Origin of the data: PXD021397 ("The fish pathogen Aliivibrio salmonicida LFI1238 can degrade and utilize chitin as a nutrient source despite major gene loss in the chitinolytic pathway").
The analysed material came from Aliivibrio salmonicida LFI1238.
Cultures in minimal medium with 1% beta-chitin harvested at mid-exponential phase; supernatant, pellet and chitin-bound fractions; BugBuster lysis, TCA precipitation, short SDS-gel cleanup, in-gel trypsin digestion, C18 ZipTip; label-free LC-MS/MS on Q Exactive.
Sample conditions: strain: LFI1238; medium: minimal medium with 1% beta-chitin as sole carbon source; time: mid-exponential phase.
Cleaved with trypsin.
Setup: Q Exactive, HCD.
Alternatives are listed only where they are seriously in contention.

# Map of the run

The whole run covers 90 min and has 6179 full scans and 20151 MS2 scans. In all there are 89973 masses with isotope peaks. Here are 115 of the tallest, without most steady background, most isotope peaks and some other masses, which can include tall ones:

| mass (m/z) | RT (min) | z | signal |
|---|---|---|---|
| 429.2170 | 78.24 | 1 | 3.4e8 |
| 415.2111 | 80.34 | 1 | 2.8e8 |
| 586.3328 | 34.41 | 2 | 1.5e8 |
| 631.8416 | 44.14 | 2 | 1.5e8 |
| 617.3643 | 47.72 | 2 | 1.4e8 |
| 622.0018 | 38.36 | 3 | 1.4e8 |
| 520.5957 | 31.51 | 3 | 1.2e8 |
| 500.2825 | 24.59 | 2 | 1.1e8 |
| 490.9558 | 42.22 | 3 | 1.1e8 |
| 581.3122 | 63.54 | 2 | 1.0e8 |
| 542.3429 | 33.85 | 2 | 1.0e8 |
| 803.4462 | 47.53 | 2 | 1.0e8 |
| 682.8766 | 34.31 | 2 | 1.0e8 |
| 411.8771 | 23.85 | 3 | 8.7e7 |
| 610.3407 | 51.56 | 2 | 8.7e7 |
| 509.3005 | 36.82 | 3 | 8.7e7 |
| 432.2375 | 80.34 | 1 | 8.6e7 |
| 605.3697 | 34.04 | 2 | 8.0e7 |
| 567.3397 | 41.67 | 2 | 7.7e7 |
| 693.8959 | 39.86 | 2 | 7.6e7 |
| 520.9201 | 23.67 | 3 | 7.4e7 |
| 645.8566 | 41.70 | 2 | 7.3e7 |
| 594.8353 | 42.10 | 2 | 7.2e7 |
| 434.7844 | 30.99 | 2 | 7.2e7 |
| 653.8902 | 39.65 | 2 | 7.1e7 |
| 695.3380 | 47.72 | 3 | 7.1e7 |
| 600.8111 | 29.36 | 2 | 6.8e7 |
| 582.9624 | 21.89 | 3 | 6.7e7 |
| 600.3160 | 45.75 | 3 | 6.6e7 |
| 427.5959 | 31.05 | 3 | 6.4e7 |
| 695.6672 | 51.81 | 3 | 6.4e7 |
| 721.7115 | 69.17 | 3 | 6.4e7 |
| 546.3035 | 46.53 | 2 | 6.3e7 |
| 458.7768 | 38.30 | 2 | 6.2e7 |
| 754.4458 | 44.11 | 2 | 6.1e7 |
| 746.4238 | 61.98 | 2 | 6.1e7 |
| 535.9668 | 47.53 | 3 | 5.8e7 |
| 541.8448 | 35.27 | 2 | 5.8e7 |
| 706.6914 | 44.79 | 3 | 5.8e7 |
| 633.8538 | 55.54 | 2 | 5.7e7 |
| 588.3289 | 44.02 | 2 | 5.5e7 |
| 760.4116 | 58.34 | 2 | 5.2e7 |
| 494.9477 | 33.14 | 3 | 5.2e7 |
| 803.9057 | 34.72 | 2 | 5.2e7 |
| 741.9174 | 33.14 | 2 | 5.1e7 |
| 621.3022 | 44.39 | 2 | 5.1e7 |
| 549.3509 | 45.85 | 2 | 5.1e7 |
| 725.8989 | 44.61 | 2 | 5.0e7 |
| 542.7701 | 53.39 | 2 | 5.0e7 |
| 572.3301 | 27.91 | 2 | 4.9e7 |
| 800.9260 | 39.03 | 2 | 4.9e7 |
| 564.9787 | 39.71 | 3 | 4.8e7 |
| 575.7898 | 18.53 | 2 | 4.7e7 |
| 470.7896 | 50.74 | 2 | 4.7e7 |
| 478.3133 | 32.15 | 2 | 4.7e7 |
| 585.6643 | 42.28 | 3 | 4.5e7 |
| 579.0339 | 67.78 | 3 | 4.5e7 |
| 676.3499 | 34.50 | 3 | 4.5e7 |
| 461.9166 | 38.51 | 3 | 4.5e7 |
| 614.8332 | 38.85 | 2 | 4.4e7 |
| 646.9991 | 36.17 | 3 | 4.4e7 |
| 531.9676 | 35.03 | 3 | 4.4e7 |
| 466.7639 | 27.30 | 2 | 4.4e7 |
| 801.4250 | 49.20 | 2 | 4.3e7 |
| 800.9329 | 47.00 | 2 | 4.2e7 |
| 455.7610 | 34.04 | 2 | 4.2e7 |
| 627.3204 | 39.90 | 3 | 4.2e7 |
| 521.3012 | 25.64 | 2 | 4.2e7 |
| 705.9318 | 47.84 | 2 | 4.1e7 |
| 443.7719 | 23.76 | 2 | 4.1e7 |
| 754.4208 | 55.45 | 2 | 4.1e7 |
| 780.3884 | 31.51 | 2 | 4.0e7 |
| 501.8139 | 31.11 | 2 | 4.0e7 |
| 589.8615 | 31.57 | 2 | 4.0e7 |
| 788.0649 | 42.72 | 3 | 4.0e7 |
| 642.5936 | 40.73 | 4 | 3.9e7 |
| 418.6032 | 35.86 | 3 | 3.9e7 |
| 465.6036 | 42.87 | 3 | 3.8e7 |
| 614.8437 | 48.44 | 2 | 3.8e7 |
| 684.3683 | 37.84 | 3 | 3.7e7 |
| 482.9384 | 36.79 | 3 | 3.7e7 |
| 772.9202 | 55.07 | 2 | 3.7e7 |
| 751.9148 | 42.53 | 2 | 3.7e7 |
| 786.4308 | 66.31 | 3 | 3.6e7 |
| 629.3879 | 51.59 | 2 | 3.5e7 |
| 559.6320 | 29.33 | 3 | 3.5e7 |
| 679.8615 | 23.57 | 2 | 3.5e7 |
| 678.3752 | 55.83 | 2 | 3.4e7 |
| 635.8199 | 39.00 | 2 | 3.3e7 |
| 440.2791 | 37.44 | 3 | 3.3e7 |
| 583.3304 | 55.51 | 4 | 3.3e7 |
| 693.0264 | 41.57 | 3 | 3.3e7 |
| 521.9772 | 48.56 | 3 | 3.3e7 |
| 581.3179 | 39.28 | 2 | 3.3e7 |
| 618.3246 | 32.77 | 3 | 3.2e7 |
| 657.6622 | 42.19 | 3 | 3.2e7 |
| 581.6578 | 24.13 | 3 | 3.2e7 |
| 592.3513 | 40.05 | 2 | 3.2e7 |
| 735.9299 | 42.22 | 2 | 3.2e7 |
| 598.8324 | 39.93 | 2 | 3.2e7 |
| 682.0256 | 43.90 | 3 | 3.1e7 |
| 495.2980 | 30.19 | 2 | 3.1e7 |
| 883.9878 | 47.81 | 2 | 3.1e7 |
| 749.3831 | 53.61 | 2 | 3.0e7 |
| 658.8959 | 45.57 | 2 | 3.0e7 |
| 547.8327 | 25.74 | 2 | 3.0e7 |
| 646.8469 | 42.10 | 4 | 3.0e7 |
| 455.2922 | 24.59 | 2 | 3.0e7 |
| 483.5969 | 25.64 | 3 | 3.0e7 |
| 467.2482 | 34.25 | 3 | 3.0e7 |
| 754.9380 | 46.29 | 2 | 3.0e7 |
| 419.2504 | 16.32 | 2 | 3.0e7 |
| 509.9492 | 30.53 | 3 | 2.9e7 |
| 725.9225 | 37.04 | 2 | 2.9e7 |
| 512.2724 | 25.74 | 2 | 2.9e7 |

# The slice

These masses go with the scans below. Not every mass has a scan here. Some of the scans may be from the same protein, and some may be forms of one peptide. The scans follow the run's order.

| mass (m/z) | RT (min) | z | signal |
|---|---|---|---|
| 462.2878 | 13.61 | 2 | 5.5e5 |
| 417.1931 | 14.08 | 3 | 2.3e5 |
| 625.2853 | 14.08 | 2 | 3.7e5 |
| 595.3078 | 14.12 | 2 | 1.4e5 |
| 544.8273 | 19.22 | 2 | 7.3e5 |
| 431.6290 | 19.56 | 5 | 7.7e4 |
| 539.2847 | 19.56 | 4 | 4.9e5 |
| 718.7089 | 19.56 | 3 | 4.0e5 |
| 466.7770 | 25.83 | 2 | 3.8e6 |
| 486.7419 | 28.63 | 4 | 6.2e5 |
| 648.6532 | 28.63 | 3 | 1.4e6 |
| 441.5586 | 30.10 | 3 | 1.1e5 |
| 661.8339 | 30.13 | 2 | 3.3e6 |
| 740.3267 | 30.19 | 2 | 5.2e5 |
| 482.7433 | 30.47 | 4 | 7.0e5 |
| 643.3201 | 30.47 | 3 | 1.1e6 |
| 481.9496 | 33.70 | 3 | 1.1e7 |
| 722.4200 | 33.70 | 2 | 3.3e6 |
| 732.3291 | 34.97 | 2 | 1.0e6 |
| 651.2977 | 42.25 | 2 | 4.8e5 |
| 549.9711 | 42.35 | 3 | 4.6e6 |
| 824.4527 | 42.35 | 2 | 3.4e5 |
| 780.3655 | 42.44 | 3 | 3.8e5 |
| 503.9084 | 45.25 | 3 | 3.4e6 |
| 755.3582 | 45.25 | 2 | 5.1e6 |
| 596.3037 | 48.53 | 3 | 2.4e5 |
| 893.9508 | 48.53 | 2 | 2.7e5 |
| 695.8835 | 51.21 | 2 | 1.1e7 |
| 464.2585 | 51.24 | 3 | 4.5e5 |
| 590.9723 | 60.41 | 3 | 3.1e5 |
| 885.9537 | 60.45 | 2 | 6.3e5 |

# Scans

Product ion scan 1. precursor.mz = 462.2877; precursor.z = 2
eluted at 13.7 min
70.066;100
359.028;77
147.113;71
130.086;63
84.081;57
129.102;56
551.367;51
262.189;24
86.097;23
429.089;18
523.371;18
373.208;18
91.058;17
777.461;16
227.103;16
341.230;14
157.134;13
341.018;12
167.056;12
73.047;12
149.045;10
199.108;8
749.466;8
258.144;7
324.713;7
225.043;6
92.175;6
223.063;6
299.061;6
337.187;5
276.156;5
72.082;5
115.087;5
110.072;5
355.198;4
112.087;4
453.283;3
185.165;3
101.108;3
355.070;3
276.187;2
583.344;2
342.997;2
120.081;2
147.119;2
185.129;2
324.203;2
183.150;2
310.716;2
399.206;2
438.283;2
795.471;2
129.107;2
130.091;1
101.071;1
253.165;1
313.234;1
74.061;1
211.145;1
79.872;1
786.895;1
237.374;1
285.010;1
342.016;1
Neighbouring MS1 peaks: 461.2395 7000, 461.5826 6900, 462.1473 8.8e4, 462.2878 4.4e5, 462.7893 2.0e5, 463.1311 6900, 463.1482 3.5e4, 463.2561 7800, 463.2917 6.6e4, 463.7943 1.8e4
Candidates, best first: {"ALRPLPEK": 0.99}
Matched peaks: {"y1": 147.11, "y2": 276.16, "y3": 373.21, "y5": 583.34, "b2": 185.13, "b3": 341.23, "b4": 438.28, "b5": 551.37, "b5++": 276.19, "b6++": 324.71, "b7": 777.46, "y1-H2O": 129.10, "y1-NH3": 130.09, "y2-H2O": 258.14, "y3-H2O": 355.20, "b3-NH3": 324.20, "a2": 157.13, "a3": 313.23, "a5": 523.37, "a7": 749.47, "parent-H2O++": 453.28, "internal-PL-CO": 183.15, "internal-PE-CO": 199.11, "internal-PL": 211.15, "internal-PE": 227.10, "Imm-P": 70.07, "Imm-K-NH3": 84.08, "Imm-L/I": 86.10, "Imm-K": 101.11, "Imm-R-NH3": 112.09}

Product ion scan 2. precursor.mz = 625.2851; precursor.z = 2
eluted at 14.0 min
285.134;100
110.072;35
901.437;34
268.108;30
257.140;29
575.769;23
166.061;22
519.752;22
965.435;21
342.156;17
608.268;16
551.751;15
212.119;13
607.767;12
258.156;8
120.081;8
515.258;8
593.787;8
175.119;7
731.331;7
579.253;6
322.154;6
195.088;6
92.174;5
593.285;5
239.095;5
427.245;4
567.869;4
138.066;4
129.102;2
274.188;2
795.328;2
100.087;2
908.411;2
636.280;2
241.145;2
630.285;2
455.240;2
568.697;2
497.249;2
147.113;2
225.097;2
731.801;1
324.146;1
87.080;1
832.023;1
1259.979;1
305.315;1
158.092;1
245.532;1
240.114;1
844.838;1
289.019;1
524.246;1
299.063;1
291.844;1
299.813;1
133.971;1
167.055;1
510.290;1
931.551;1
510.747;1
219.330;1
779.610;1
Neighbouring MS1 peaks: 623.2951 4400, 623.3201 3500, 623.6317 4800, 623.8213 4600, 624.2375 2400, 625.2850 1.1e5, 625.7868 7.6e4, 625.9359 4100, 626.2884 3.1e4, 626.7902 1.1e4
Candidates, best first: {"FHGLTDQEM[Oxidation]R": 0.99}
Matched peaks: {"y1": 175.12, "y2": 322.15, "y4": 579.25, "y6": 795.33, "y7": 908.41, "y8": 965.44, "y9++": 551.75, "b2": 285.13, "b3": 342.16, "b4": 455.24, "y1-NH3": 158.09, "y2-CH4SO": 258.16, "y4-CH4SO": 515.26, "y5-CH4SO": 630.29, "y6-CH4SO": 731.33, "y8-CH4SO": 901.44, "y9-CH4SO++": 519.75, "b3-H2O": 324.15, "a2": 257.14, "a4": 427.25, "parent-CH4SO++": 593.29, "internal-HG": 195.09, "Imm-H": 110.07, "Imm-F": 120.08}

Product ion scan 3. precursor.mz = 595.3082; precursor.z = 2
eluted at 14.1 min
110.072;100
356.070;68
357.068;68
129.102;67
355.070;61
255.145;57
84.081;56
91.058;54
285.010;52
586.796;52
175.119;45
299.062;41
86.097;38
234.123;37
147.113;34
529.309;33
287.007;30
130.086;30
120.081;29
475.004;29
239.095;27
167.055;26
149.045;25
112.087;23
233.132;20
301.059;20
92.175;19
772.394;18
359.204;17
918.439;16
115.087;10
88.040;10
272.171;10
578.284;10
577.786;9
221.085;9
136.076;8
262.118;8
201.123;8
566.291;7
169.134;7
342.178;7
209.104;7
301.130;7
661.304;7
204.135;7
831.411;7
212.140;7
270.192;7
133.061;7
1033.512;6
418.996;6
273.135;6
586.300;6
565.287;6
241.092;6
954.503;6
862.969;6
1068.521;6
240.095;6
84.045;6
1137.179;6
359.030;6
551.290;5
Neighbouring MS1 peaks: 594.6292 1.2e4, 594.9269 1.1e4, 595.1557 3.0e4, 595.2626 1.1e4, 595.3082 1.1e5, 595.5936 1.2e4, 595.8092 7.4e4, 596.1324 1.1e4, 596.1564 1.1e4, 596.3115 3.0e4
Candidates, best first: {"NFRNEGLSPR": 0.99}
Matched peaks: {"y1": 175.12, "y2": 272.17, "y3": 359.20, "y5": 529.31, "y7": 772.39, "b2": 262.12, "b5": 661.30, "b7": 831.41, "b8": 918.44, "y2-NH3": 255.15, "y3-NH3": 342.18, "a2": 234.12, "parent-H2O++": 586.30, "parent-NH3++": 586.80, "Imm-E-H2O": 84.05, "Imm-L/I": 86.10, "Imm-R-NH3": 112.09, "Imm-F": 120.08}

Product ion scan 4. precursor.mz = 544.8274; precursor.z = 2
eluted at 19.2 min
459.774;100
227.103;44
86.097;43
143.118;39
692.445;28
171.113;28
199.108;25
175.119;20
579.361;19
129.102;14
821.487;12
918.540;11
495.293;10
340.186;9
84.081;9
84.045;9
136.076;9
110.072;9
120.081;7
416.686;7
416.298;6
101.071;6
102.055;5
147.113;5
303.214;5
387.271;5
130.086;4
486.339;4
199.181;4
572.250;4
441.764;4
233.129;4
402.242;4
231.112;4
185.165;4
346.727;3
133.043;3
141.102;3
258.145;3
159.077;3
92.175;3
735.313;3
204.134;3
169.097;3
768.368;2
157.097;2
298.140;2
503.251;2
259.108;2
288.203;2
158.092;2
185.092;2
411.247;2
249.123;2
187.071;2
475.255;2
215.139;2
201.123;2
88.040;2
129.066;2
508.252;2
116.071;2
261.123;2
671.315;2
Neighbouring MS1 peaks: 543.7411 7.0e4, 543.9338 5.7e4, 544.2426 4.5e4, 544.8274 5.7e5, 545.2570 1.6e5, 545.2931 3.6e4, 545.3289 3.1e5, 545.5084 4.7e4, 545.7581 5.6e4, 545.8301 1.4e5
Candidates, best first: {"VAPELYLKR": 0.99}
Matched peaks: {"y1": 175.12, "y2": 303.21, "y3": 416.30, "y4": 579.36, "y5": 692.45, "y5++": 346.73, "y6": 821.49, "y6++": 411.25, "y7": 918.54, "y7++": 459.77, "y8++": 495.29, "b2": 171.11, "y1-NH3": 158.09, "y6-H2O++": 402.24, "a2": 143.12, "internal-AP-CO": 141.10, "internal-AP": 169.10, "internal-PE-CO": 199.11, "internal-PE": 227.10, "internal-APE": 298.14, "internal-PEL": 340.19, "internal-PELY": 503.25, "Imm-E-H2O": 84.05, "Imm-K-NH3": 84.08, "Imm-L/I": 86.10, "Imm-E": 102.06, "Imm-Y": 136.08}

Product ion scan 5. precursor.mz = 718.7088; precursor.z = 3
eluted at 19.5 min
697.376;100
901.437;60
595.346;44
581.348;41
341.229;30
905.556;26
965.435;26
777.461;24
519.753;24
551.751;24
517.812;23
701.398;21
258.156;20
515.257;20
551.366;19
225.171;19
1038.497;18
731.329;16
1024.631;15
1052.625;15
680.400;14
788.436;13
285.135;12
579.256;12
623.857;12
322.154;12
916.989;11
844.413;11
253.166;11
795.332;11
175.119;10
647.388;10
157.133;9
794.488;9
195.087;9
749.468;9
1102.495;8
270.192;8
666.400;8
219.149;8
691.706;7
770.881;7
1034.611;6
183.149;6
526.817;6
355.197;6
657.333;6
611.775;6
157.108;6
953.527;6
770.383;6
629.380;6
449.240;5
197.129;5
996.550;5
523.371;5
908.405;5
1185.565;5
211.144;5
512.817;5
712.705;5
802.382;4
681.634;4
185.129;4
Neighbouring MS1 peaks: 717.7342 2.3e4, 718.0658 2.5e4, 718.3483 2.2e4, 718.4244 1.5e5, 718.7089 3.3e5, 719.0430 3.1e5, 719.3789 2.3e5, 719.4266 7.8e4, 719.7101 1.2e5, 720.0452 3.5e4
Relative to scan 2, this peptide measures about 904.55 Da heavier. Shared peaks include scan 2's y1, y2, y4, y6, y8 and y9++.
Candidates, best first: {"ALRPLPEKFHGLTDQEM[Oxidation]R": 0.99}
Matched peaks: {"y1": 175.12, "y2": 322.15, "y4": 579.26, "y6": 795.33, "y8": 965.44, "y9": 1102.50, "y9++": 551.75, "y13++": 802.38, "y16+++": 657.33, "b2": 185.13, "b3": 341.23, "b5": 551.37, "b7": 777.46, "b8": 905.56, "b9": 1052.63, "b9++": 526.82, "b10++": 595.35, "b11++": 623.86, "b12++": 680.40, "b14++": 788.44, "b16++": 916.99, "y1-H2O": 157.11, "y2-CH4SO": 258.16, "y4-CH4SO": 515.26, "y6-CH4SO": 731.33, "y7-CH4SO": 844.41, "y8-CH4SO": 901.44, "y9-CH4SO": 1038.50, "y9-CH4SO++": 519.75, "y10-CH4SO": 1185.57, "y13-CH4SO++": 770.38, "b9-H2O": 1034.61, "b9-H2O++": 517.81, "a2": 157.13, "a5": 523.37, "a7": 749.47, "a9": 1024.63, "parent-CH4SO+++": 697.38, "parent-H2O+++": 712.71, "internal-PL-CO": 183.15, "internal-HG": 195.09, "internal-PL": 211.14, "internal-LR": 270.19, "internal-FH": 285.14, "internal-PEK": 355.20, "y13-CH4SO++ M+1": 770.88}

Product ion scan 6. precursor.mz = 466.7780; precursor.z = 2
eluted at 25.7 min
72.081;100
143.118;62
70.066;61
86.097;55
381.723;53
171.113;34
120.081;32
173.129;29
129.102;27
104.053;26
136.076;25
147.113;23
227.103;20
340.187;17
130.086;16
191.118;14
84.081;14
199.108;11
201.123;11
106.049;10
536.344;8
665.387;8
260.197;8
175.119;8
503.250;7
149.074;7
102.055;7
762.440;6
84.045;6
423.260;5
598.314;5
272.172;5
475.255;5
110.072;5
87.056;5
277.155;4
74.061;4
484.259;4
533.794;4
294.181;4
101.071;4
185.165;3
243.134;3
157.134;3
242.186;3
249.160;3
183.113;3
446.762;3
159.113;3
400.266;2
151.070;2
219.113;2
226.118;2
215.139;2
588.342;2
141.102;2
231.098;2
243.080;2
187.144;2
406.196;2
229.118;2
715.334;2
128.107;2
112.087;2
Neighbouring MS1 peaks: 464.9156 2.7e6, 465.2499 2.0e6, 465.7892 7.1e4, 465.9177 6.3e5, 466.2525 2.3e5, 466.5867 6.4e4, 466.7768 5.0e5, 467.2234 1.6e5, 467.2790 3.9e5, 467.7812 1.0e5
Compared with scan 4, the neutral mass is about 156.10 Da lighter. Shared peaks include that scan's b2. Moved by the same mass: that scan's y2 to 147.11 (y1 here), y3 to 260.20 (y2 here), y4 to 423.26 (y3 here), y5 to 536.34 (y4 here), y6 to 665.39 (y5 here).
Candidates, best first: {"VAPELYLK": 0.99}
Matched peaks: {"y1": 147.11, "y2": 260.20, "y3": 423.26, "y4": 536.34, "y5": 665.39, "y6": 762.44, "y6++": 381.72, "b2": 171.11, "y1-H2O": 129.10, "y1-NH3": 130.09, "y2-H2O": 242.19, "a2": 143.12, "internal-PE-CO": 199.11, "internal-EL-CO": 215.14, "internal-PE": 227.10, "internal-EL": 243.13, "internal-LY-CO": 249.16, "internal-LY": 277.16, "internal-PEL": 340.19, "internal-ELY": 406.20, "internal-PELY": 503.25, "Imm-P": 70.07, "Imm-V": 72.08, "Imm-E-H2O": 84.05, "Imm-K-NH3": 84.08, "Imm-L/I": 86.10, "Imm-E": 102.06, "Imm-Y": 136.08}

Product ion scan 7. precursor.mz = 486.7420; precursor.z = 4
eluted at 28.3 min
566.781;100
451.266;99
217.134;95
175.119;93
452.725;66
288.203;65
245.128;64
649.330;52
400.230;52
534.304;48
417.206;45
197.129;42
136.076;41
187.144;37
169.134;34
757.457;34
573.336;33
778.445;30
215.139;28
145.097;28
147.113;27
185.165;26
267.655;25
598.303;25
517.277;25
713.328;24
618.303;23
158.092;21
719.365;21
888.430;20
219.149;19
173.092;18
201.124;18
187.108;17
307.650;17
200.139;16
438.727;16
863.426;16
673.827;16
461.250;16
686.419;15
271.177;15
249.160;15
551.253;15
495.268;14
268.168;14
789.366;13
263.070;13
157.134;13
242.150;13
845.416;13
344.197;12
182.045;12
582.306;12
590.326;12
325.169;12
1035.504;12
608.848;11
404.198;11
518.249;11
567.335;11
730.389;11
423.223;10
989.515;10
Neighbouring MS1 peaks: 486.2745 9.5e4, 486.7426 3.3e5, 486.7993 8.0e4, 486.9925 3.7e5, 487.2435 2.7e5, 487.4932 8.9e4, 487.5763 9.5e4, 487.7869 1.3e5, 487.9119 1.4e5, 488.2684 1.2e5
Candidates, best first: {"PFVTHHNALDVDM[Oxidation]YLR": 0.99}
Matched peaks: {"y1": 175.12, "y2": 288.20, "y3": 451.27, "y4": 598.30, "y5": 713.33, "b2": 245.13, "b3": 344.20, "b5": 582.31, "b6": 719.37, "b7++": 417.21, "b8++": 452.73, "b10++": 566.78, "b12++": 673.83, "y1-NH3": 158.09, "y2-NH3": 271.18, "y4-CH4SO": 534.30, "y5-CH4SO": 649.33, "y7-CH4SO": 863.43, "a2": 217.13, "internal-VT": 201.12, "internal-DM[Oxidation]": 263.07, "Imm-Y": 136.08}

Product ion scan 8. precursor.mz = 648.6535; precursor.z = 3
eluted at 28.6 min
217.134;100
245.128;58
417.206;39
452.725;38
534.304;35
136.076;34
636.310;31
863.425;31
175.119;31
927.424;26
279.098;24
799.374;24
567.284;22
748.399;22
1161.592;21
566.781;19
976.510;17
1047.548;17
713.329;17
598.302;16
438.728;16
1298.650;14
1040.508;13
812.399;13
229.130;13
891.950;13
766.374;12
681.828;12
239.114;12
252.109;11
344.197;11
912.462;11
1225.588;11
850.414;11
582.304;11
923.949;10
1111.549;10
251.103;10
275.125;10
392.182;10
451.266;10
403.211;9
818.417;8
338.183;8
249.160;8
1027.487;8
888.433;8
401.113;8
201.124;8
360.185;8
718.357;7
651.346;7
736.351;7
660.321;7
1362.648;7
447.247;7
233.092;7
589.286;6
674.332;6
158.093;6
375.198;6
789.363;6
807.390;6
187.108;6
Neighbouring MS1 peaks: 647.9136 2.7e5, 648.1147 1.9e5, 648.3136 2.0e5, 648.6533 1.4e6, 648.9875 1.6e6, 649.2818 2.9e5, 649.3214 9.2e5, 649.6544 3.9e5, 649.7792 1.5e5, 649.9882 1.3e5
The same neutral mass as scan 7, at another charge and at about the same time. Recurring here: that scan's b5, b7++, b8++, b10++, y1, y3, y4 and y5.
Candidates, best first: {"PFVTHHNALDVDM[Oxidation]YLR": 0.99}
Matched peaks: {"y1": 175.12, "y3": 451.27, "y4": 598.30, "y5": 713.33, "y6": 812.40, "y7": 927.42, "y8": 1040.51, "y9": 1111.55, "y10": 1225.59, "y11": 1362.65, "y11++": 681.83, "y14++": 850.41, "y15++": 923.95, "b2": 245.13, "b3": 344.20, "b5": 582.30, "b6++": 360.19, "b7++": 417.21, "b8++": 452.73, "b10++": 566.78, "y1-NH3": 158.09, "y4-CH4SO": 534.30, "y6-CH4SO": 748.40, "y7-CH4SO": 863.43, "y8-CH4SO": 976.51, "y9-CH4SO": 1047.55, "y10-CH4SO": 1161.59, "y11-CH4SO": 1298.65, "y14-CH4SO++": 818.42, "y15-CH4SO++": 891.95, "a2": 217.13, "internal-VT": 201.12, "internal-TH": 239.11, "internal-HN": 252.11, "internal-HH": 275.13, "internal-VTH": 338.18, "Imm-Y": 136.08, "b10++ M+1": 567.28}

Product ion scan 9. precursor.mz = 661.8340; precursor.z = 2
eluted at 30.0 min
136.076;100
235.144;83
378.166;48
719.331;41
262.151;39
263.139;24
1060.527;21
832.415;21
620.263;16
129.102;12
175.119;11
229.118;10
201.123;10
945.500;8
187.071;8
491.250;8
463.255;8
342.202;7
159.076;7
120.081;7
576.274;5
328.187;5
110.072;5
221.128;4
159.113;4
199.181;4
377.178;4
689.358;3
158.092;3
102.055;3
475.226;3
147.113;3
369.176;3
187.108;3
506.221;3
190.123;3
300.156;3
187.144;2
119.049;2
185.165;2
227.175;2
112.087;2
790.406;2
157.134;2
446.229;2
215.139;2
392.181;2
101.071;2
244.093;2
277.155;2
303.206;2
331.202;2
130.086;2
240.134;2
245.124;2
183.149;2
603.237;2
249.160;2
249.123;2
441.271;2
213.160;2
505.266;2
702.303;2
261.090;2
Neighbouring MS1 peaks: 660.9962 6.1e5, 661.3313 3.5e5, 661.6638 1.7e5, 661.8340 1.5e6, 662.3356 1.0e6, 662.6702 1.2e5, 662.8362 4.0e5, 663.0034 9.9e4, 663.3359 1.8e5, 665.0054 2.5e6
Candidates, best first: {"YVDLIVNEDSR": 0.99}
Matched peaks: {"y1": 175.12, "y2": 262.15, "y3": 377.18, "y4": 506.22, "y5": 620.26, "y6": 719.33, "y7": 832.42, "y8": 945.50, "y9": 1060.53, "b2": 263.14, "b3": 378.17, "b4": 491.25, "y1-NH3": 158.09, "y5-NH3": 603.24, "y6-NH3": 702.30, "a2": 235.14, "a4": 463.26, "internal-IV-CO": 185.17, "internal-LI-CO": 199.18, "internal-DL-CO": 201.12, "internal-IV": 213.16, "internal-LI": 227.18, "internal-DL": 229.12, "internal-NE": 244.09, "internal-VDL": 328.19, "internal-DLI": 342.20, "internal-VDLI": 441.27, "Imm-E": 102.06, "Imm-R-NH3": 112.09, "Imm-Y": 136.08}

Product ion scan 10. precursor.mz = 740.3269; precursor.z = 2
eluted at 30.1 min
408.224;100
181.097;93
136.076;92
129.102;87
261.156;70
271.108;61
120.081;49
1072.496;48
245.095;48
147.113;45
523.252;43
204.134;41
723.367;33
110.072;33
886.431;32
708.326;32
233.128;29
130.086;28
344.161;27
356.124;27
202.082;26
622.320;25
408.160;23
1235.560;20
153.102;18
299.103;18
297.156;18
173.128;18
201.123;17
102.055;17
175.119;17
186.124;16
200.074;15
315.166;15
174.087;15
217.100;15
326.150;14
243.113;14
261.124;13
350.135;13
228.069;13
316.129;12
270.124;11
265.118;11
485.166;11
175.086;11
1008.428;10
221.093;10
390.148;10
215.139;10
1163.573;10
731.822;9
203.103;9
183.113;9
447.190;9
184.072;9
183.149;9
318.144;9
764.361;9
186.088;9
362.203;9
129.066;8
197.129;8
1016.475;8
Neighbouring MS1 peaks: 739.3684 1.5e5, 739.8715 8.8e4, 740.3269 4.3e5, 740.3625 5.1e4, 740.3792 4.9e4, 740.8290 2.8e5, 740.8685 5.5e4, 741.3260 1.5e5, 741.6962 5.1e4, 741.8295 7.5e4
Candidates, best first: {"M[Oxidation]PYGEYTVDFGGK": 0.99}
Matched peaks: {"y1": 147.11, "y2": 204.13, "y3": 261.16, "y4": 408.22, "y5": 523.25, "y6": 622.32, "y7": 723.37, "y8": 886.43, "y10": 1072.50, "y11": 1235.56, "b2": 245.10, "b3": 408.16, "y1-H2O": 129.10, "y1-NH3": 130.09, "y2-H2O": 186.12, "b2-CH4SO": 181.10, "b3-CH4SO": 344.16, "b3-H2O": 390.15, "b9-CH4SO": 1008.43, "a2": 217.10, "parent-CH4SO++": 708.33, "internal-TV-CO": 173.13, "internal-TV-H2O": 183.11, "internal-TV": 201.12, "internal-YG": 221.09, "internal-PY-CO": 233.13, "internal-PY": 261.12, "internal-YT": 265.12, "internal-PYG": 318.14, "internal-YGE": 350.14, "internal-PYGE": 447.19, "Imm-E": 102.06, "Imm-F": 120.08, "Imm-Y": 136.08}
Looks chimeric with: NSITGQIEC[Carbamidomethyl]LTNK (2+, m/z 739.37): b2 202.08, b3 315.17, y3 362.20, y6 764.36, y10 1163.57

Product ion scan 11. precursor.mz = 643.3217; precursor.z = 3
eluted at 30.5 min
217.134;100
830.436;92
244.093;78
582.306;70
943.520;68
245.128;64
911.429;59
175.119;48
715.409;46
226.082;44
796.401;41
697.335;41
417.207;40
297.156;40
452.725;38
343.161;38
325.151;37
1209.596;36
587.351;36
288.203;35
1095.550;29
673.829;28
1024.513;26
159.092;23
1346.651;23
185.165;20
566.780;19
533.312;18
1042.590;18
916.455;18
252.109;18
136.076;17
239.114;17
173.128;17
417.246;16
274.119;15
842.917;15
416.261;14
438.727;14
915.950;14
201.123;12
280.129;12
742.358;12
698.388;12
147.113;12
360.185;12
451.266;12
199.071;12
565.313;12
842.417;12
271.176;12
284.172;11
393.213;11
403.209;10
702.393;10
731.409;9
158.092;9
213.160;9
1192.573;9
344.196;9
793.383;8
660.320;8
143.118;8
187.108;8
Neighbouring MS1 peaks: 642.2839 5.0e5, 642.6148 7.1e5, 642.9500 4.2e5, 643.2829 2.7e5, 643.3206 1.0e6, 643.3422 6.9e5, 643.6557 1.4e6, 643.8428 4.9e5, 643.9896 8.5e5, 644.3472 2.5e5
Compared with scan 8, the neutral mass is about 16.00 Da lighter. The peaks in common include that scan's b3, b5, b6++, b7++, b8++, b10++, y1 and y3. Moved by the same mass: that scan's y5 to 697.34, y6 to 796.40, y7 to 911.43, y8 to 1024.51, y9 to 1095.55.
Candidates, best first: {"PFVTHHNALDVDMYLR": 0.99}
Matched peaks: {"y1": 175.12, "y2": 288.20, "y3": 451.27, "y5": 697.34, "y6": 796.40, "y7": 911.43, "y8": 1024.51, "y9": 1095.55, "y10": 1209.60, "y12++": 742.36, "y14++": 842.42, "y15++": 915.95, "b2": 245.13, "b3": 344.20, "b5": 582.31, "b6++": 360.19, "b7++": 417.21, "b8++": 452.73, "b10++": 566.78, "b12": 1346.65, "b12++": 673.83, "y1-NH3": 158.09, "y2-NH3": 271.18, "y10-NH3": 1192.57, "a2": 217.13, "internal-VT-CO": 173.13, "internal-VT": 201.12, "internal-TH": 239.11, "internal-HN": 252.11, "Imm-Y": 136.08, "y14++ M+1": 842.92, "y15++ M+1": 916.46}

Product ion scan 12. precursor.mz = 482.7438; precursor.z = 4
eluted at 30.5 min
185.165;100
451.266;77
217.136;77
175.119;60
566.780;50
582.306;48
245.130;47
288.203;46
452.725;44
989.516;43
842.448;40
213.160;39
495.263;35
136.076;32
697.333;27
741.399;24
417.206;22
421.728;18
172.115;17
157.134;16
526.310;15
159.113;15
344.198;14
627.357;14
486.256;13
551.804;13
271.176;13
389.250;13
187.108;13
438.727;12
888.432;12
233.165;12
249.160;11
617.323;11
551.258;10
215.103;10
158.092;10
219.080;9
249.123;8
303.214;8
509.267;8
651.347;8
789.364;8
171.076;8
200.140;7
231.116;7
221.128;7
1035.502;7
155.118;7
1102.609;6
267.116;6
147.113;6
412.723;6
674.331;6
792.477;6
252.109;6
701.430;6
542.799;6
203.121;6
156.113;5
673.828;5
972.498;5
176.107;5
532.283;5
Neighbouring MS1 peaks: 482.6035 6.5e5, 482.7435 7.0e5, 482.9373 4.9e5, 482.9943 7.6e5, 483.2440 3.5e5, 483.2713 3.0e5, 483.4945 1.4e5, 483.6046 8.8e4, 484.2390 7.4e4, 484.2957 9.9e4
Same neutral mass as scan 11, in a different charge state and at about the same time. Recurring here: that scan's b7++, b8++, b10++, b12++, y1, y2, y3 and y5.
Candidates, best first: {"PFVTHHNALDVDMYLR": 0.99}
Matched peaks: {"y1": 175.12, "y2": 288.20, "y3": 451.27, "y5": 697.33, "b2": 245.13, "b3": 344.20, "b5": 582.31, "b7++": 417.21, "b8++": 452.73, "b9++": 509.27, "b10++": 566.78, "b12++": 673.83, "y1-NH3": 158.09, "y2-NH3": 271.18, "a2": 217.14, "internal-DV-CO": 187.11, "internal-DV": 215.10, "internal-HN": 252.11, "Imm-Y": 136.08, "b12++ M+1": 674.33}

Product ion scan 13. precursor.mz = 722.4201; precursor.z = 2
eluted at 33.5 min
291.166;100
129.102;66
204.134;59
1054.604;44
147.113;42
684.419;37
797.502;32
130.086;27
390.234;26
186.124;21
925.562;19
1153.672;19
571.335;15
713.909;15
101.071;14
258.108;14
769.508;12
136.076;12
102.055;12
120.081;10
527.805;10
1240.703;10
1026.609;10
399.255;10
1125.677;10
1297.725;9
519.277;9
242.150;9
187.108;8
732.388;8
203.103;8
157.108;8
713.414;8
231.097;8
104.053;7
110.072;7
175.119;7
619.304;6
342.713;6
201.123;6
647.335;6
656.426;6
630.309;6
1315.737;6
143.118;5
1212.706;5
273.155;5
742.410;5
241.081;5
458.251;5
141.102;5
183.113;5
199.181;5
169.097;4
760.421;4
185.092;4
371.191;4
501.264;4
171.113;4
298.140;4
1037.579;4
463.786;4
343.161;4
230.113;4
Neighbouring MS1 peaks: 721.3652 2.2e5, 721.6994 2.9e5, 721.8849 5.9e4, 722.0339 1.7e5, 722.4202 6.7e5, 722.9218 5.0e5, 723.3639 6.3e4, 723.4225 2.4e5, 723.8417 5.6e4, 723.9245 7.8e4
Candidates, best first: {"RGPFLLIQEVSGK": 0.99}
Matched peaks: {"y1": 147.11, "y2": 204.13, "y3": 291.17, "y4": 390.23, "y5": 519.28, "y6": 647.34, "y7": 760.42, "b4": 458.25, "b5": 571.34, "b6": 684.42, "b6++": 342.71, "b7": 797.50, "b7++": 399.26, "b8": 925.56, "b9": 1054.60, "b9++": 527.81, "b10": 1153.67, "b11": 1240.70, "b12": 1297.73, "y1-H2O": 129.10, "y1-NH3": 130.09, "y2-H2O": 186.12, "y2-NH3": 187.11, "y3-H2O": 273.16, "y5-H2O": 501.26, "y6-NH3": 630.31, "y7-H2O": 742.41, "y11-H2O": 1212.71, "b9-NH3": 1037.58, "a6": 656.43, "a7": 769.51, "a9": 1026.61, "a10": 1125.68, "parent-H2O++": 713.41, "parent-NH3++": 713.91, "internal-QE-CO": 230.11, "internal-IQ": 242.15, "internal-QE": 258.11, "internal-IQE": 371.19, "Imm-Q": 101.07, "Imm-E": 102.06, "Imm-F": 120.08}

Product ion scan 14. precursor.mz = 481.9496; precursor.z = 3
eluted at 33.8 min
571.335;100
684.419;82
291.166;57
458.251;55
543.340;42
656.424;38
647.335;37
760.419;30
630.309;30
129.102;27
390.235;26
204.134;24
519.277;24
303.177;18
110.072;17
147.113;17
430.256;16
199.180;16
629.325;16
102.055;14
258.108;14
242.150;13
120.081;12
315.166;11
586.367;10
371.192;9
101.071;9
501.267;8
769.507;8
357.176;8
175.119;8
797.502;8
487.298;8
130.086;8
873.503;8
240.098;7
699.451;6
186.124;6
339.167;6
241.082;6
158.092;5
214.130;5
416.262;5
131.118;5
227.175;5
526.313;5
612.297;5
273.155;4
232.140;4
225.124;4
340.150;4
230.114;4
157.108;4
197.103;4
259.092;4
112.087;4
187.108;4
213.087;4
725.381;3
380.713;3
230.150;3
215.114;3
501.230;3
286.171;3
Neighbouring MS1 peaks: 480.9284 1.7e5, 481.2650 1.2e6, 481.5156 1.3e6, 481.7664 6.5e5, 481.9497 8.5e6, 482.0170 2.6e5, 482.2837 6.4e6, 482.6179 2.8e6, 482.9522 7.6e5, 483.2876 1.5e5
Same neutral mass as scan 13, at another charge and at about the same time. Recurring here: that scan's b7, y1, y2, y3, y4, y5, y6 and y7.
Candidates, best first: {"RGPFLLIQEVSGK": 0.99}
Matched peaks: {"y1": 147.11, "y2": 204.13, "y3": 291.17, "y4": 390.24, "y5": 519.28, "y6": 647.34, "y7": 760.42, "y7++": 380.71, "y8": 873.50, "b2": 214.13, "b4": 458.25, "b5": 571.34, "b5++": 286.17, "b6": 684.42, "b7": 797.50, "y1-H2O": 129.10, "y1-NH3": 130.09, "y2-H2O": 186.12, "y2-NH3": 187.11, "y3-H2O": 273.16, "y5-H2O": 501.27, "y6-H2O": 629.33, "y6-NH3": 630.31, "y6-H2O++": 315.17, "b2-NH3": 197.10, "a4": 430.26, "a5": 543.34, "a6": 656.42, "a7": 769.51, "internal-LL-CO": 199.18, "internal-LL": 227.18, "internal-QE-CO": 230.11, "internal-QE-H2O": 240.10, "internal-IQ": 242.15, "internal-QE": 258.11, "internal-QEV-H2O": 339.17, "internal-QEV": 357.18, "internal-IQE": 371.19, "Imm-Q": 101.07, "Imm-E": 102.06, "Imm-R-NH3": 112.09, "Imm-F": 120.08}

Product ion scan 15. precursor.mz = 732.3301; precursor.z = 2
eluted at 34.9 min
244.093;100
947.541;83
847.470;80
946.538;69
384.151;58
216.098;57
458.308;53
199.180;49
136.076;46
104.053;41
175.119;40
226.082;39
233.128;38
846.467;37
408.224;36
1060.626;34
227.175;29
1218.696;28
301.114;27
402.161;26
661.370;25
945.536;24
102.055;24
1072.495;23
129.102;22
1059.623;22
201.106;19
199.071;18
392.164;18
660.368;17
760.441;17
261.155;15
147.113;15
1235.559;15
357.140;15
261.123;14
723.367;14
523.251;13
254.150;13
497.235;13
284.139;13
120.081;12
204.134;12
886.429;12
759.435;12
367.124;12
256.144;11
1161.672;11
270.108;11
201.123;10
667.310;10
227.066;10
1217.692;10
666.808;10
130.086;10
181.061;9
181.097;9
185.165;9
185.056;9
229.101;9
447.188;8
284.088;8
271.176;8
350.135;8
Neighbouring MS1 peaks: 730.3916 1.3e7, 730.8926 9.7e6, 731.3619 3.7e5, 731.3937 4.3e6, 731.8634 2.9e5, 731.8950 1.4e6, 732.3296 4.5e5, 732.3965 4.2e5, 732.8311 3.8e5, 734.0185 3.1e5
Against scan 10, the neutral mass is about 15.99 Da lighter. The peaks in common include scan 10's y2, y3, y4, y5, y7, y8, y10 and y11. Moved by the same mass: that scan's b2 to 229.10, b3 to 392.16.
Candidates, best first: {"MPYGEYTVDFGGK": 0.99}
Matched peaks: {"y1": 147.11, "y2": 204.13, "y3": 261.16, "y4": 408.22, "y5": 523.25, "y7": 723.37, "y8": 886.43, "y10": 1072.50, "y11": 1235.56, "y12++": 666.81, "b2": 229.10, "b3": 392.16, "y1-H2O": 129.10, "y1-NH3": 130.09, "a2": 201.11, "internal-YGE": 350.14, "internal-PYGE": 447.19, "Imm-E": 102.06, "Imm-M": 104.05, "Imm-F": 120.08, "Imm-Y": 136.08, "y12++ M+1": 667.31}

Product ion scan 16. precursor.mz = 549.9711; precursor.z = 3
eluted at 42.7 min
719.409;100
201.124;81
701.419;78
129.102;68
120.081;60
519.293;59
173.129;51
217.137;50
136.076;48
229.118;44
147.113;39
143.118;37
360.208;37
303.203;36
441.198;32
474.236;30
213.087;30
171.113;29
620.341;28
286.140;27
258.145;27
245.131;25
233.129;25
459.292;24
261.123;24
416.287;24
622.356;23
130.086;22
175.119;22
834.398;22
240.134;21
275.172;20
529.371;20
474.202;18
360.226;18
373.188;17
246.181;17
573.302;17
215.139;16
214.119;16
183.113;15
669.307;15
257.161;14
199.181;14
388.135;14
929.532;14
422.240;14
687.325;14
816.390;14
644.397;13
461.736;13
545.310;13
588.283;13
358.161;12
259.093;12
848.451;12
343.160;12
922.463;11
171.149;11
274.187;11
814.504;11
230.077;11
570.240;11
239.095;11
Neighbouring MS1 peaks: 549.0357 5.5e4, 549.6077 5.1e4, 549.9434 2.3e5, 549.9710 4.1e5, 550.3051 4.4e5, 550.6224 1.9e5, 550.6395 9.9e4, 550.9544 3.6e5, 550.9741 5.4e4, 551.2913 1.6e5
Candidates, best first: {"EKYQGLDIGDIIGVK": 0.99}
Matched peaks: {"y1": 147.11, "y2": 246.18, "y3": 303.20, "y4": 416.29, "y5": 529.37, "y6": 644.40, "y7": 701.42, "y8": 814.50, "y9": 929.53, "b2": 258.15, "b7": 834.40, "y1-H2O": 129.10, "y1-NH3": 130.09, "b2-H2O": 240.13, "b5-H2O": 588.28, "b7-H2O": 816.39, "internal-GLD": 286.14, "Imm-Y": 136.08}
Looks chimeric with: TVVEEELMPYVNVK (3+, m/z 550.62): b2 201.12, y3 360.23, y4 459.29, y5 622.36, y6 719.41

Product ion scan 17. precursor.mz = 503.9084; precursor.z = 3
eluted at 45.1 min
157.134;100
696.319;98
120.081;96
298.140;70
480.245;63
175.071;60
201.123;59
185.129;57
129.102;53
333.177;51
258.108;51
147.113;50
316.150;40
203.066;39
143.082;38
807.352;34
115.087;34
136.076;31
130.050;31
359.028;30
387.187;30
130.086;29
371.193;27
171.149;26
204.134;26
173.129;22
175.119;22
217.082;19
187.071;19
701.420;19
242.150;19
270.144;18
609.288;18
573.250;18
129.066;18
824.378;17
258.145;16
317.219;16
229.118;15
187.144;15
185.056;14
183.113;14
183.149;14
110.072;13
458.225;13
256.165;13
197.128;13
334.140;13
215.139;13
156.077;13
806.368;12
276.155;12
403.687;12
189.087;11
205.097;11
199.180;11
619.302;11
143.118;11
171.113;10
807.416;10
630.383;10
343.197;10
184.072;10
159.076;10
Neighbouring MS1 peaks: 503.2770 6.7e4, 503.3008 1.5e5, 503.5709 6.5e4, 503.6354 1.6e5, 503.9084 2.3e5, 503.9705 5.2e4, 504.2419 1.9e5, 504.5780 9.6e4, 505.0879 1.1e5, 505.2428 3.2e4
Candidates, best first: {"DSLAADLQSEFGEK": 0.99}
Matched peaks: {"y1": 147.11, "y2": 276.16, "y3": 333.18, "y4": 480.25, "y5": 609.29, "y6": 696.32, "y7": 824.38, "b2": 203.07, "b3": 316.15, "b4": 387.19, "b5": 458.23, "b6": 573.25, "y1-H2O": 129.10, "y1-NH3": 130.09, "y2-H2O": 258.15, "y7-H2O": 806.37, "y7-NH3": 807.35, "y7-H2O++": 403.69, "b2-H2O": 185.06, "b3-H2O": 298.14, "a2": 175.07, "internal-AA-CO": 115.09, "internal-AA": 143.08, "internal-AD-CO": 159.08, "internal-SL-CO": 173.13, "internal-SL-H2O": 183.11, "internal-AD": 187.07, "internal-SE-CO": 189.09, "internal-SL": 201.12, "internal-FG": 205.10, "internal-SE": 217.08, "internal-DL": 229.12, "internal-LQ": 242.15, "internal-AAD": 258.11, "internal-EFG": 334.14, "internal-SLAA": 343.20, "internal-LAAD": 371.19, "Imm-F": 120.08}
Looks chimeric with: AIAAVNGPIAEALIGK (3+, m/z 503.30): b2 185.13, y2 204.13, b3 256.17, y3 317.22, y6 630.38, y7 701.42

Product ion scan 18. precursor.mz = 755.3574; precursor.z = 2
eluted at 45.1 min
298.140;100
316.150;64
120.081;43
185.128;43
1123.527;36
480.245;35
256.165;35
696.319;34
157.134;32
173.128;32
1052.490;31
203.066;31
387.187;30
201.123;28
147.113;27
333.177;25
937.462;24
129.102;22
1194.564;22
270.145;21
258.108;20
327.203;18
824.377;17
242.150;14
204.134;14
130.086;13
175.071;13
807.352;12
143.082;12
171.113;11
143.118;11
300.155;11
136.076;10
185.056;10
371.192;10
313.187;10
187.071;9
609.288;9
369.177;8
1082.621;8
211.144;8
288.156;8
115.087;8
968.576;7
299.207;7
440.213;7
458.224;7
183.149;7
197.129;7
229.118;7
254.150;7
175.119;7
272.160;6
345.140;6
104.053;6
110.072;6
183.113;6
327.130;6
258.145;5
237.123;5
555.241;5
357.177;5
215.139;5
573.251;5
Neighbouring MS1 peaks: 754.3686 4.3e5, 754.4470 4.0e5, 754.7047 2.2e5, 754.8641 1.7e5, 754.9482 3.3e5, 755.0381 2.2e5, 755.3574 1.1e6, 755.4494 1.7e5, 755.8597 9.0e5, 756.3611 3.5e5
Same neutral mass as scan 17, in a different charge state and at about the same time. Recurring here: scan 17's b5, b6, y1, y3, y4, y5, y6 and y7.
Candidates, best first: {"DSLAADLQSEFGEK": 0.99}
Matched peaks: {"y1": 147.11, "y3": 333.18, "y4": 480.25, "y5": 609.29, "y6": 696.32, "y7": 824.38, "y8": 937.46, "y9": 1052.49, "y10": 1123.53, "y11": 1194.56, "b2": 203.07, "b3": 316.15, "b4": 387.19, "b5": 458.22, "b6": 573.25, "y1-H2O": 129.10, "y1-NH3": 130.09, "y2-H2O": 258.15, "y7-NH3": 807.35, "b2-H2O": 185.06, "b3-H2O": 298.14, "b4-H2O": 369.18, "b5-H2O": 440.21, "b6-H2O": 555.24, "a2": 175.07, "a3": 288.16, "internal-AA-CO": 115.09, "internal-AA": 143.08, "internal-SL-CO": 173.13, "internal-SL-H2O": 183.11, "internal-AD": 187.07, "internal-SL": 201.12, "internal-DL": 229.12, "internal-LQ": 242.15, "internal-SLA-H2O": 254.15, "internal-AAD": 258.11, "internal-SLA": 272.16, "internal-ADL": 300.16, "internal-QSE-H2O": 327.13, "internal-QSE": 345.14, "internal-DLQ": 357.18, "internal-LAAD": 371.19, "Imm-F": 120.08}
Looks chimeric with: AIAAVNGPIAEALIGK (2+, m/z 754.45): b2 185.13, y2 204.13, b3 256.17, b4 327.20, y10 968.58, y11 1082.62

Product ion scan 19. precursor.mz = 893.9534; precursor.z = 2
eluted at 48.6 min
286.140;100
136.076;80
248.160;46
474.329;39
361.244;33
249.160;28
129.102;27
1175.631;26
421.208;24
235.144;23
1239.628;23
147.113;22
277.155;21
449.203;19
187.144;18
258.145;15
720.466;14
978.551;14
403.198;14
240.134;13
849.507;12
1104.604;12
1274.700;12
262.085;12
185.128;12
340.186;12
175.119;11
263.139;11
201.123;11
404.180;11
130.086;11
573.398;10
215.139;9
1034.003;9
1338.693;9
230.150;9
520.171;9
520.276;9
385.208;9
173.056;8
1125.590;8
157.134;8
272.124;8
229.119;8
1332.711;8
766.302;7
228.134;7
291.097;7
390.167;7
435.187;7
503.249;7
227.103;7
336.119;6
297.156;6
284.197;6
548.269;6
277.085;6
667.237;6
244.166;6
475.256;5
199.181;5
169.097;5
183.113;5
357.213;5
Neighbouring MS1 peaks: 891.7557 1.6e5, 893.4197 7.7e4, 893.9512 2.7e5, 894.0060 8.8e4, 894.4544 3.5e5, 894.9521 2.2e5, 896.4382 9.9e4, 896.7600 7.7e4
Candidates, best first: {"GDLYVNM[Oxidation]EEFVLLTK": 0.99}
Matched peaks: {"y1": 147.11, "y2": 248.16, "y3": 361.24, "y4": 474.33, "y5": 573.40, "y6": 720.47, "y7": 849.51, "y8": 978.55, "y9": 1125.59, "y10": 1239.63, "y11": 1338.69, "b2": 173.06, "b3": 286.14, "b4": 449.20, "b5": 548.27, "y1-H2O": 129.10, "y1-NH3": 130.09, "y2-H2O": 230.15, "y10-CH4SO": 1175.63, "y11-CH4SO": 1274.70, "a3": 258.15, "a4": 421.21, "a5": 520.28, "internal-LT-CO": 187.14, "internal-DL-CO": 201.12, "internal-LT": 215.14, "internal-DL": 229.12, "internal-YV-CO": 235.14, "internal-LY-CO": 249.16, "internal-NM[Oxidation]": 262.09, "internal-YV": 263.14, "internal-M[Oxidation]E": 277.09, "internal-LY": 277.16, "internal-NM[Oxidation]EE": 520.17, "Imm-Y": 136.08}

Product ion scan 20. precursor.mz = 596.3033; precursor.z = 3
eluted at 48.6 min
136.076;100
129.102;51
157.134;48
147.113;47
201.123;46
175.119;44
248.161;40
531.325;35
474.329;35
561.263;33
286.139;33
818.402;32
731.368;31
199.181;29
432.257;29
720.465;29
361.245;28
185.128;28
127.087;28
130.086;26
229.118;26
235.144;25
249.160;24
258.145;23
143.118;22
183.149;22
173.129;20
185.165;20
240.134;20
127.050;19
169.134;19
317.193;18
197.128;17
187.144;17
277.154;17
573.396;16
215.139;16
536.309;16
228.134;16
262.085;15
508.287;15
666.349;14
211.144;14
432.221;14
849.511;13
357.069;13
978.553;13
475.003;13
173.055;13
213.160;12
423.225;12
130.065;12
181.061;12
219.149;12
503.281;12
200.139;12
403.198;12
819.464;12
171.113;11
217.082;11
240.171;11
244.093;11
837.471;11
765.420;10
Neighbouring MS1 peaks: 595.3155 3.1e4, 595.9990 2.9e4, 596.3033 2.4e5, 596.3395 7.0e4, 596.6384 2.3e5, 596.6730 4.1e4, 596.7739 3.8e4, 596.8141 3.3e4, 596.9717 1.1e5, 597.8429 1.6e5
The same neutral mass as scan 19, in a different charge state and at about the same time. Recurring here: scan 19's y1, y2, y3, y4, y5, y6, y7 and y8.
Candidates, best first: {"GDLYVNM[Oxidation]EEFVLLTK": 0.99}
Matched peaks: {"y1": 147.11, "y2": 248.16, "y3": 361.25, "y4": 474.33, "y5": 573.40, "y6": 720.47, "y7": 849.51, "y8": 978.55, "b2": 173.06, "b3": 286.14, "y1-H2O": 129.10, "y1-NH3": 130.09, "a3": 258.15, "Imm-Y": 136.08}

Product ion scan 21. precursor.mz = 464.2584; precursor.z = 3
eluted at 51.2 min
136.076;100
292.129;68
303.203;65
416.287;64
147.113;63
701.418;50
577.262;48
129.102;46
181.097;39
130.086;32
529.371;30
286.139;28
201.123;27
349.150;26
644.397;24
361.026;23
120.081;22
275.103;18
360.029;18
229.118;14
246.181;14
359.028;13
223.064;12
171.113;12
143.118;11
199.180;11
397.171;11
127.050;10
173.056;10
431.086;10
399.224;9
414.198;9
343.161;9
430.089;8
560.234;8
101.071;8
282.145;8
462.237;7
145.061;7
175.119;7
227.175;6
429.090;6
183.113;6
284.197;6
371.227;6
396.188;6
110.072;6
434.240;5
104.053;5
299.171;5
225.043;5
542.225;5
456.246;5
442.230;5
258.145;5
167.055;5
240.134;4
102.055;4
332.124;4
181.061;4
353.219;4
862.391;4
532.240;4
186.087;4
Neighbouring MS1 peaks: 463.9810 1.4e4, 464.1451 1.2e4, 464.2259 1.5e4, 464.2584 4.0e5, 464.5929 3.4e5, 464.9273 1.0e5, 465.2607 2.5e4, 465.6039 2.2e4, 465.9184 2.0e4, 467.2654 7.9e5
Against scan 16, the neutral mass is about 257.14 Da lighter. Shared peaks include scan 16's y1, y2, y3, y4, y5, y6 and y7. Moved by the same mass: scan 16's b7 to 577.26 (b5 here).
Candidates, best first: {"YQGLDIGDIIGVK": 0.99}
Matched peaks: {"y1": 147.11, "y2": 246.18, "y3": 303.20, "y4": 416.29, "y5": 529.37, "y6": 644.40, "y7": 701.42, "b2": 292.13, "b3": 349.15, "b4": 462.24, "b5": 577.26, "b8": 862.39, "y1-H2O": 129.10, "y1-NH3": 130.09, "b2-NH3": 275.10, "b3-NH3": 332.12, "b5-NH3": 560.23, "a4": 434.24, "internal-GL-CO": 143.12, "internal-GD-CO": 145.06, "internal-GL": 171.11, "internal-GD": 173.06, "internal-QG": 186.09, "internal-II-CO": 199.18, "internal-LD-CO": 201.12, "internal-II": 227.18, "internal-LD": 229.12, "internal-IIG": 284.20, "internal-GLD": 286.14, "internal-QGL": 299.17, "internal-GLDI": 399.22, "internal-QGLD": 414.20, "Imm-Q": 101.07, "Imm-Y": 136.08}

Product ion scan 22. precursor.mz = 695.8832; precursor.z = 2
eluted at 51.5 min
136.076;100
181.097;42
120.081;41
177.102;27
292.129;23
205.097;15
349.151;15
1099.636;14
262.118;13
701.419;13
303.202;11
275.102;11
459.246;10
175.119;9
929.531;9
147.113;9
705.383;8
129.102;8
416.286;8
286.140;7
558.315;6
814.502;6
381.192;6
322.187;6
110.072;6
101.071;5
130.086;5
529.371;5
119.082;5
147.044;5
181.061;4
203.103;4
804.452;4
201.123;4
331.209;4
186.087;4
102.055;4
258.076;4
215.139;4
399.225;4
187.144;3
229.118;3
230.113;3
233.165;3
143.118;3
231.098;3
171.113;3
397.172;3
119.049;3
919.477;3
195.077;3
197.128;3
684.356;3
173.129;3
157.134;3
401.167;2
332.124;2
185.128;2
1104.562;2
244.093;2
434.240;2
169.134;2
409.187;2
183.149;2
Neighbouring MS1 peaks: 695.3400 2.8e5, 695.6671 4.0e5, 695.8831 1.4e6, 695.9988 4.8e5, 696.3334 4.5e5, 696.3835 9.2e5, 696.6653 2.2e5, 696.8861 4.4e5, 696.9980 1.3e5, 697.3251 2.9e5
Same neutral mass as scan 21, in a different charge state and at about the same time. The peaks in common include scan 21's b2, b3, y1, y3, y4, y5 and y7.
Candidates, best first: {"YQGLDIGDIIGVK": 0.99}
Matched peaks: {"y1": 147.11, "y3": 303.20, "y4": 416.29, "y5": 529.37, "y7": 701.42, "y8": 814.50, "y9": 929.53, "y11": 1099.64, "b2": 292.13, "b3": 349.15, "y1-H2O": 129.10, "y1-NH3": 130.09, "b2-NH3": 275.10, "b3-NH3": 332.12, "internal-GL-CO": 143.12, "internal-GL": 171.11, "internal-QG": 186.09, "internal-LD-CO": 201.12, "internal-LD": 229.12, "internal-GLD": 286.14, "internal-GLDI": 399.23, "internal-DIGD": 401.17, "Imm-Q": 101.07, "Imm-Y": 136.08}

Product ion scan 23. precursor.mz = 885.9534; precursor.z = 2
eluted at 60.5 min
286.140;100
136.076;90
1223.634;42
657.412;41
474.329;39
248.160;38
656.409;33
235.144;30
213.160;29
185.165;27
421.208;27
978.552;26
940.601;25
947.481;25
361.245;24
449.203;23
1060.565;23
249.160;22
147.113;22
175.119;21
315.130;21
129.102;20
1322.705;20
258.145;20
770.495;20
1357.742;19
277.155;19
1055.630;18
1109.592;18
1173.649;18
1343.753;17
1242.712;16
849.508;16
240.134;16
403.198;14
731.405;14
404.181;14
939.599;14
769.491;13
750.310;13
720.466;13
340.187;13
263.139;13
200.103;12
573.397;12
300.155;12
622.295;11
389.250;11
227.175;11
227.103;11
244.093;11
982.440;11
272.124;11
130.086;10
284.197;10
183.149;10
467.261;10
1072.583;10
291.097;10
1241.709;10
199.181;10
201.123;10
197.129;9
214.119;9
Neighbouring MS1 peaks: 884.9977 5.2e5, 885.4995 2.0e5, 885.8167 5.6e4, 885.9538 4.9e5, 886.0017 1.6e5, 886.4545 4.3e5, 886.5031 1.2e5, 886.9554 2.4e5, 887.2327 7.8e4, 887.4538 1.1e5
Relative to scan 20, the neutral mass is about 16.00 Da lighter. Shared peaks include scan 20's y1, y2, y3, y4, y5, y6, y7 and y8.
Candidates, best first: {"GDLYVNMEEFVLLTK": 0.99}
Matched peaks: {"y1": 147.11, "y2": 248.16, "y3": 361.25, "y4": 474.33, "y5": 573.40, "y6": 720.47, "y7": 849.51, "y8": 978.55, "y9": 1109.59, "y10": 1223.63, "y11": 1322.71, "b3": 286.14, "b4": 449.20, "y1-H2O": 129.10, "y1-NH3": 130.09, "a3": 258.15, "a4": 421.21, "Imm-Y": 136.08}

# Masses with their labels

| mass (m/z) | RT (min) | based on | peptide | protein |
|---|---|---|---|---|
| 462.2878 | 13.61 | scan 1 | ALRPLPEK | lysS |
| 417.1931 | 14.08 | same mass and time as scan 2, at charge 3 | FHGLTDQEM[Oxidation]R | lysS |
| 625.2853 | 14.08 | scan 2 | FHGLTDQEM[Oxidation]R | lysS |
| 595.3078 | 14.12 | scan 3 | NFRNEGLSPR | lysS |
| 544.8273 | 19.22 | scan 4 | VAPELYLKR | lysS |
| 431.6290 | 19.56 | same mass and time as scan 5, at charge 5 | ALRPLPEKFHGLTDQEM[Oxidation]R | lysS |
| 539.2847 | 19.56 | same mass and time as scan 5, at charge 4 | ALRPLPEKFHGLTDQEM[Oxidation]R | lysS |
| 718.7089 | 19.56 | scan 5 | ALRPLPEKFHGLTDQEM[Oxidation]R | lysS |
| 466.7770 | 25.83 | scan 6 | VAPELYLK | lysS |
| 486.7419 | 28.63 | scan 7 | PFVTHHNALDVDM[Oxidation]YLR | lysS |
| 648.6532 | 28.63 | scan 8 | PFVTHHNALDVDM[Oxidation]YLR | lysS |
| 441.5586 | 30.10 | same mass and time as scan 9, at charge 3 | YVDLIVNEDSR | lysS |
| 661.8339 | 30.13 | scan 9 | YVDLIVNEDSR | lysS |
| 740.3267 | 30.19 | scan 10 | M[Oxidation]PYGEYTVDFGGK | lysS |
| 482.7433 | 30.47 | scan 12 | PFVTHHNALDVDMYLR | lysS |
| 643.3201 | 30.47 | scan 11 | PFVTHHNALDVDMYLR | lysS |
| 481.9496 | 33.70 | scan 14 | RGPFLLIQEVSGK | lysS |
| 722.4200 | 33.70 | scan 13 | RGPFLLIQEVSGK | lysS |
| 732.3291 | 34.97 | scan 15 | MPYGEYTVDFGGK | lysS |
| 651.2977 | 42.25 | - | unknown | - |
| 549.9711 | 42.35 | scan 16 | EKYQGLDIGDIIGVK | lysS |
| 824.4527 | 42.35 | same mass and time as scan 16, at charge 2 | EKYQGLDIGDIIGVK | lysS |
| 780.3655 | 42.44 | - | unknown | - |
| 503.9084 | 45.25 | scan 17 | DSLAADLQSEFGEK | lysS |
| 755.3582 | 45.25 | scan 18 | DSLAADLQSEFGEK | lysS |
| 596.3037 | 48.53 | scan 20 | GDLYVNM[Oxidation]EEFVLLTK | lysS |
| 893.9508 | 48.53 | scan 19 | GDLYVNM[Oxidation]EEFVLLTK | lysS |
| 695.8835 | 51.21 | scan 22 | YQGLDIGDIIGVK | lysS |
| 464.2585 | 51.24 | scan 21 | YQGLDIGDIIGVK | lysS |
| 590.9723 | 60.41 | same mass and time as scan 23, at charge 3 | GDLYVNMEEFVLLTK | lysS |
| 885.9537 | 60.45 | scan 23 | GDLYVNMEEFVLLTK | lysS |

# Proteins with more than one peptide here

- Scans 1, 2, 3, 4, 5, 6, 7, 8, 9, 10, 11, 12, 13, 14, 15, 16, 17, 18, 19, 20, 21, 22 and 23: 14 peptides of Lysine--tRNA ligase (lysS, B6EMX2). These scans cover residues 39-52, 74-86, 101-115, 124-156, 161-171, 212-236, 251-260 and 301-313 of its 501 residues.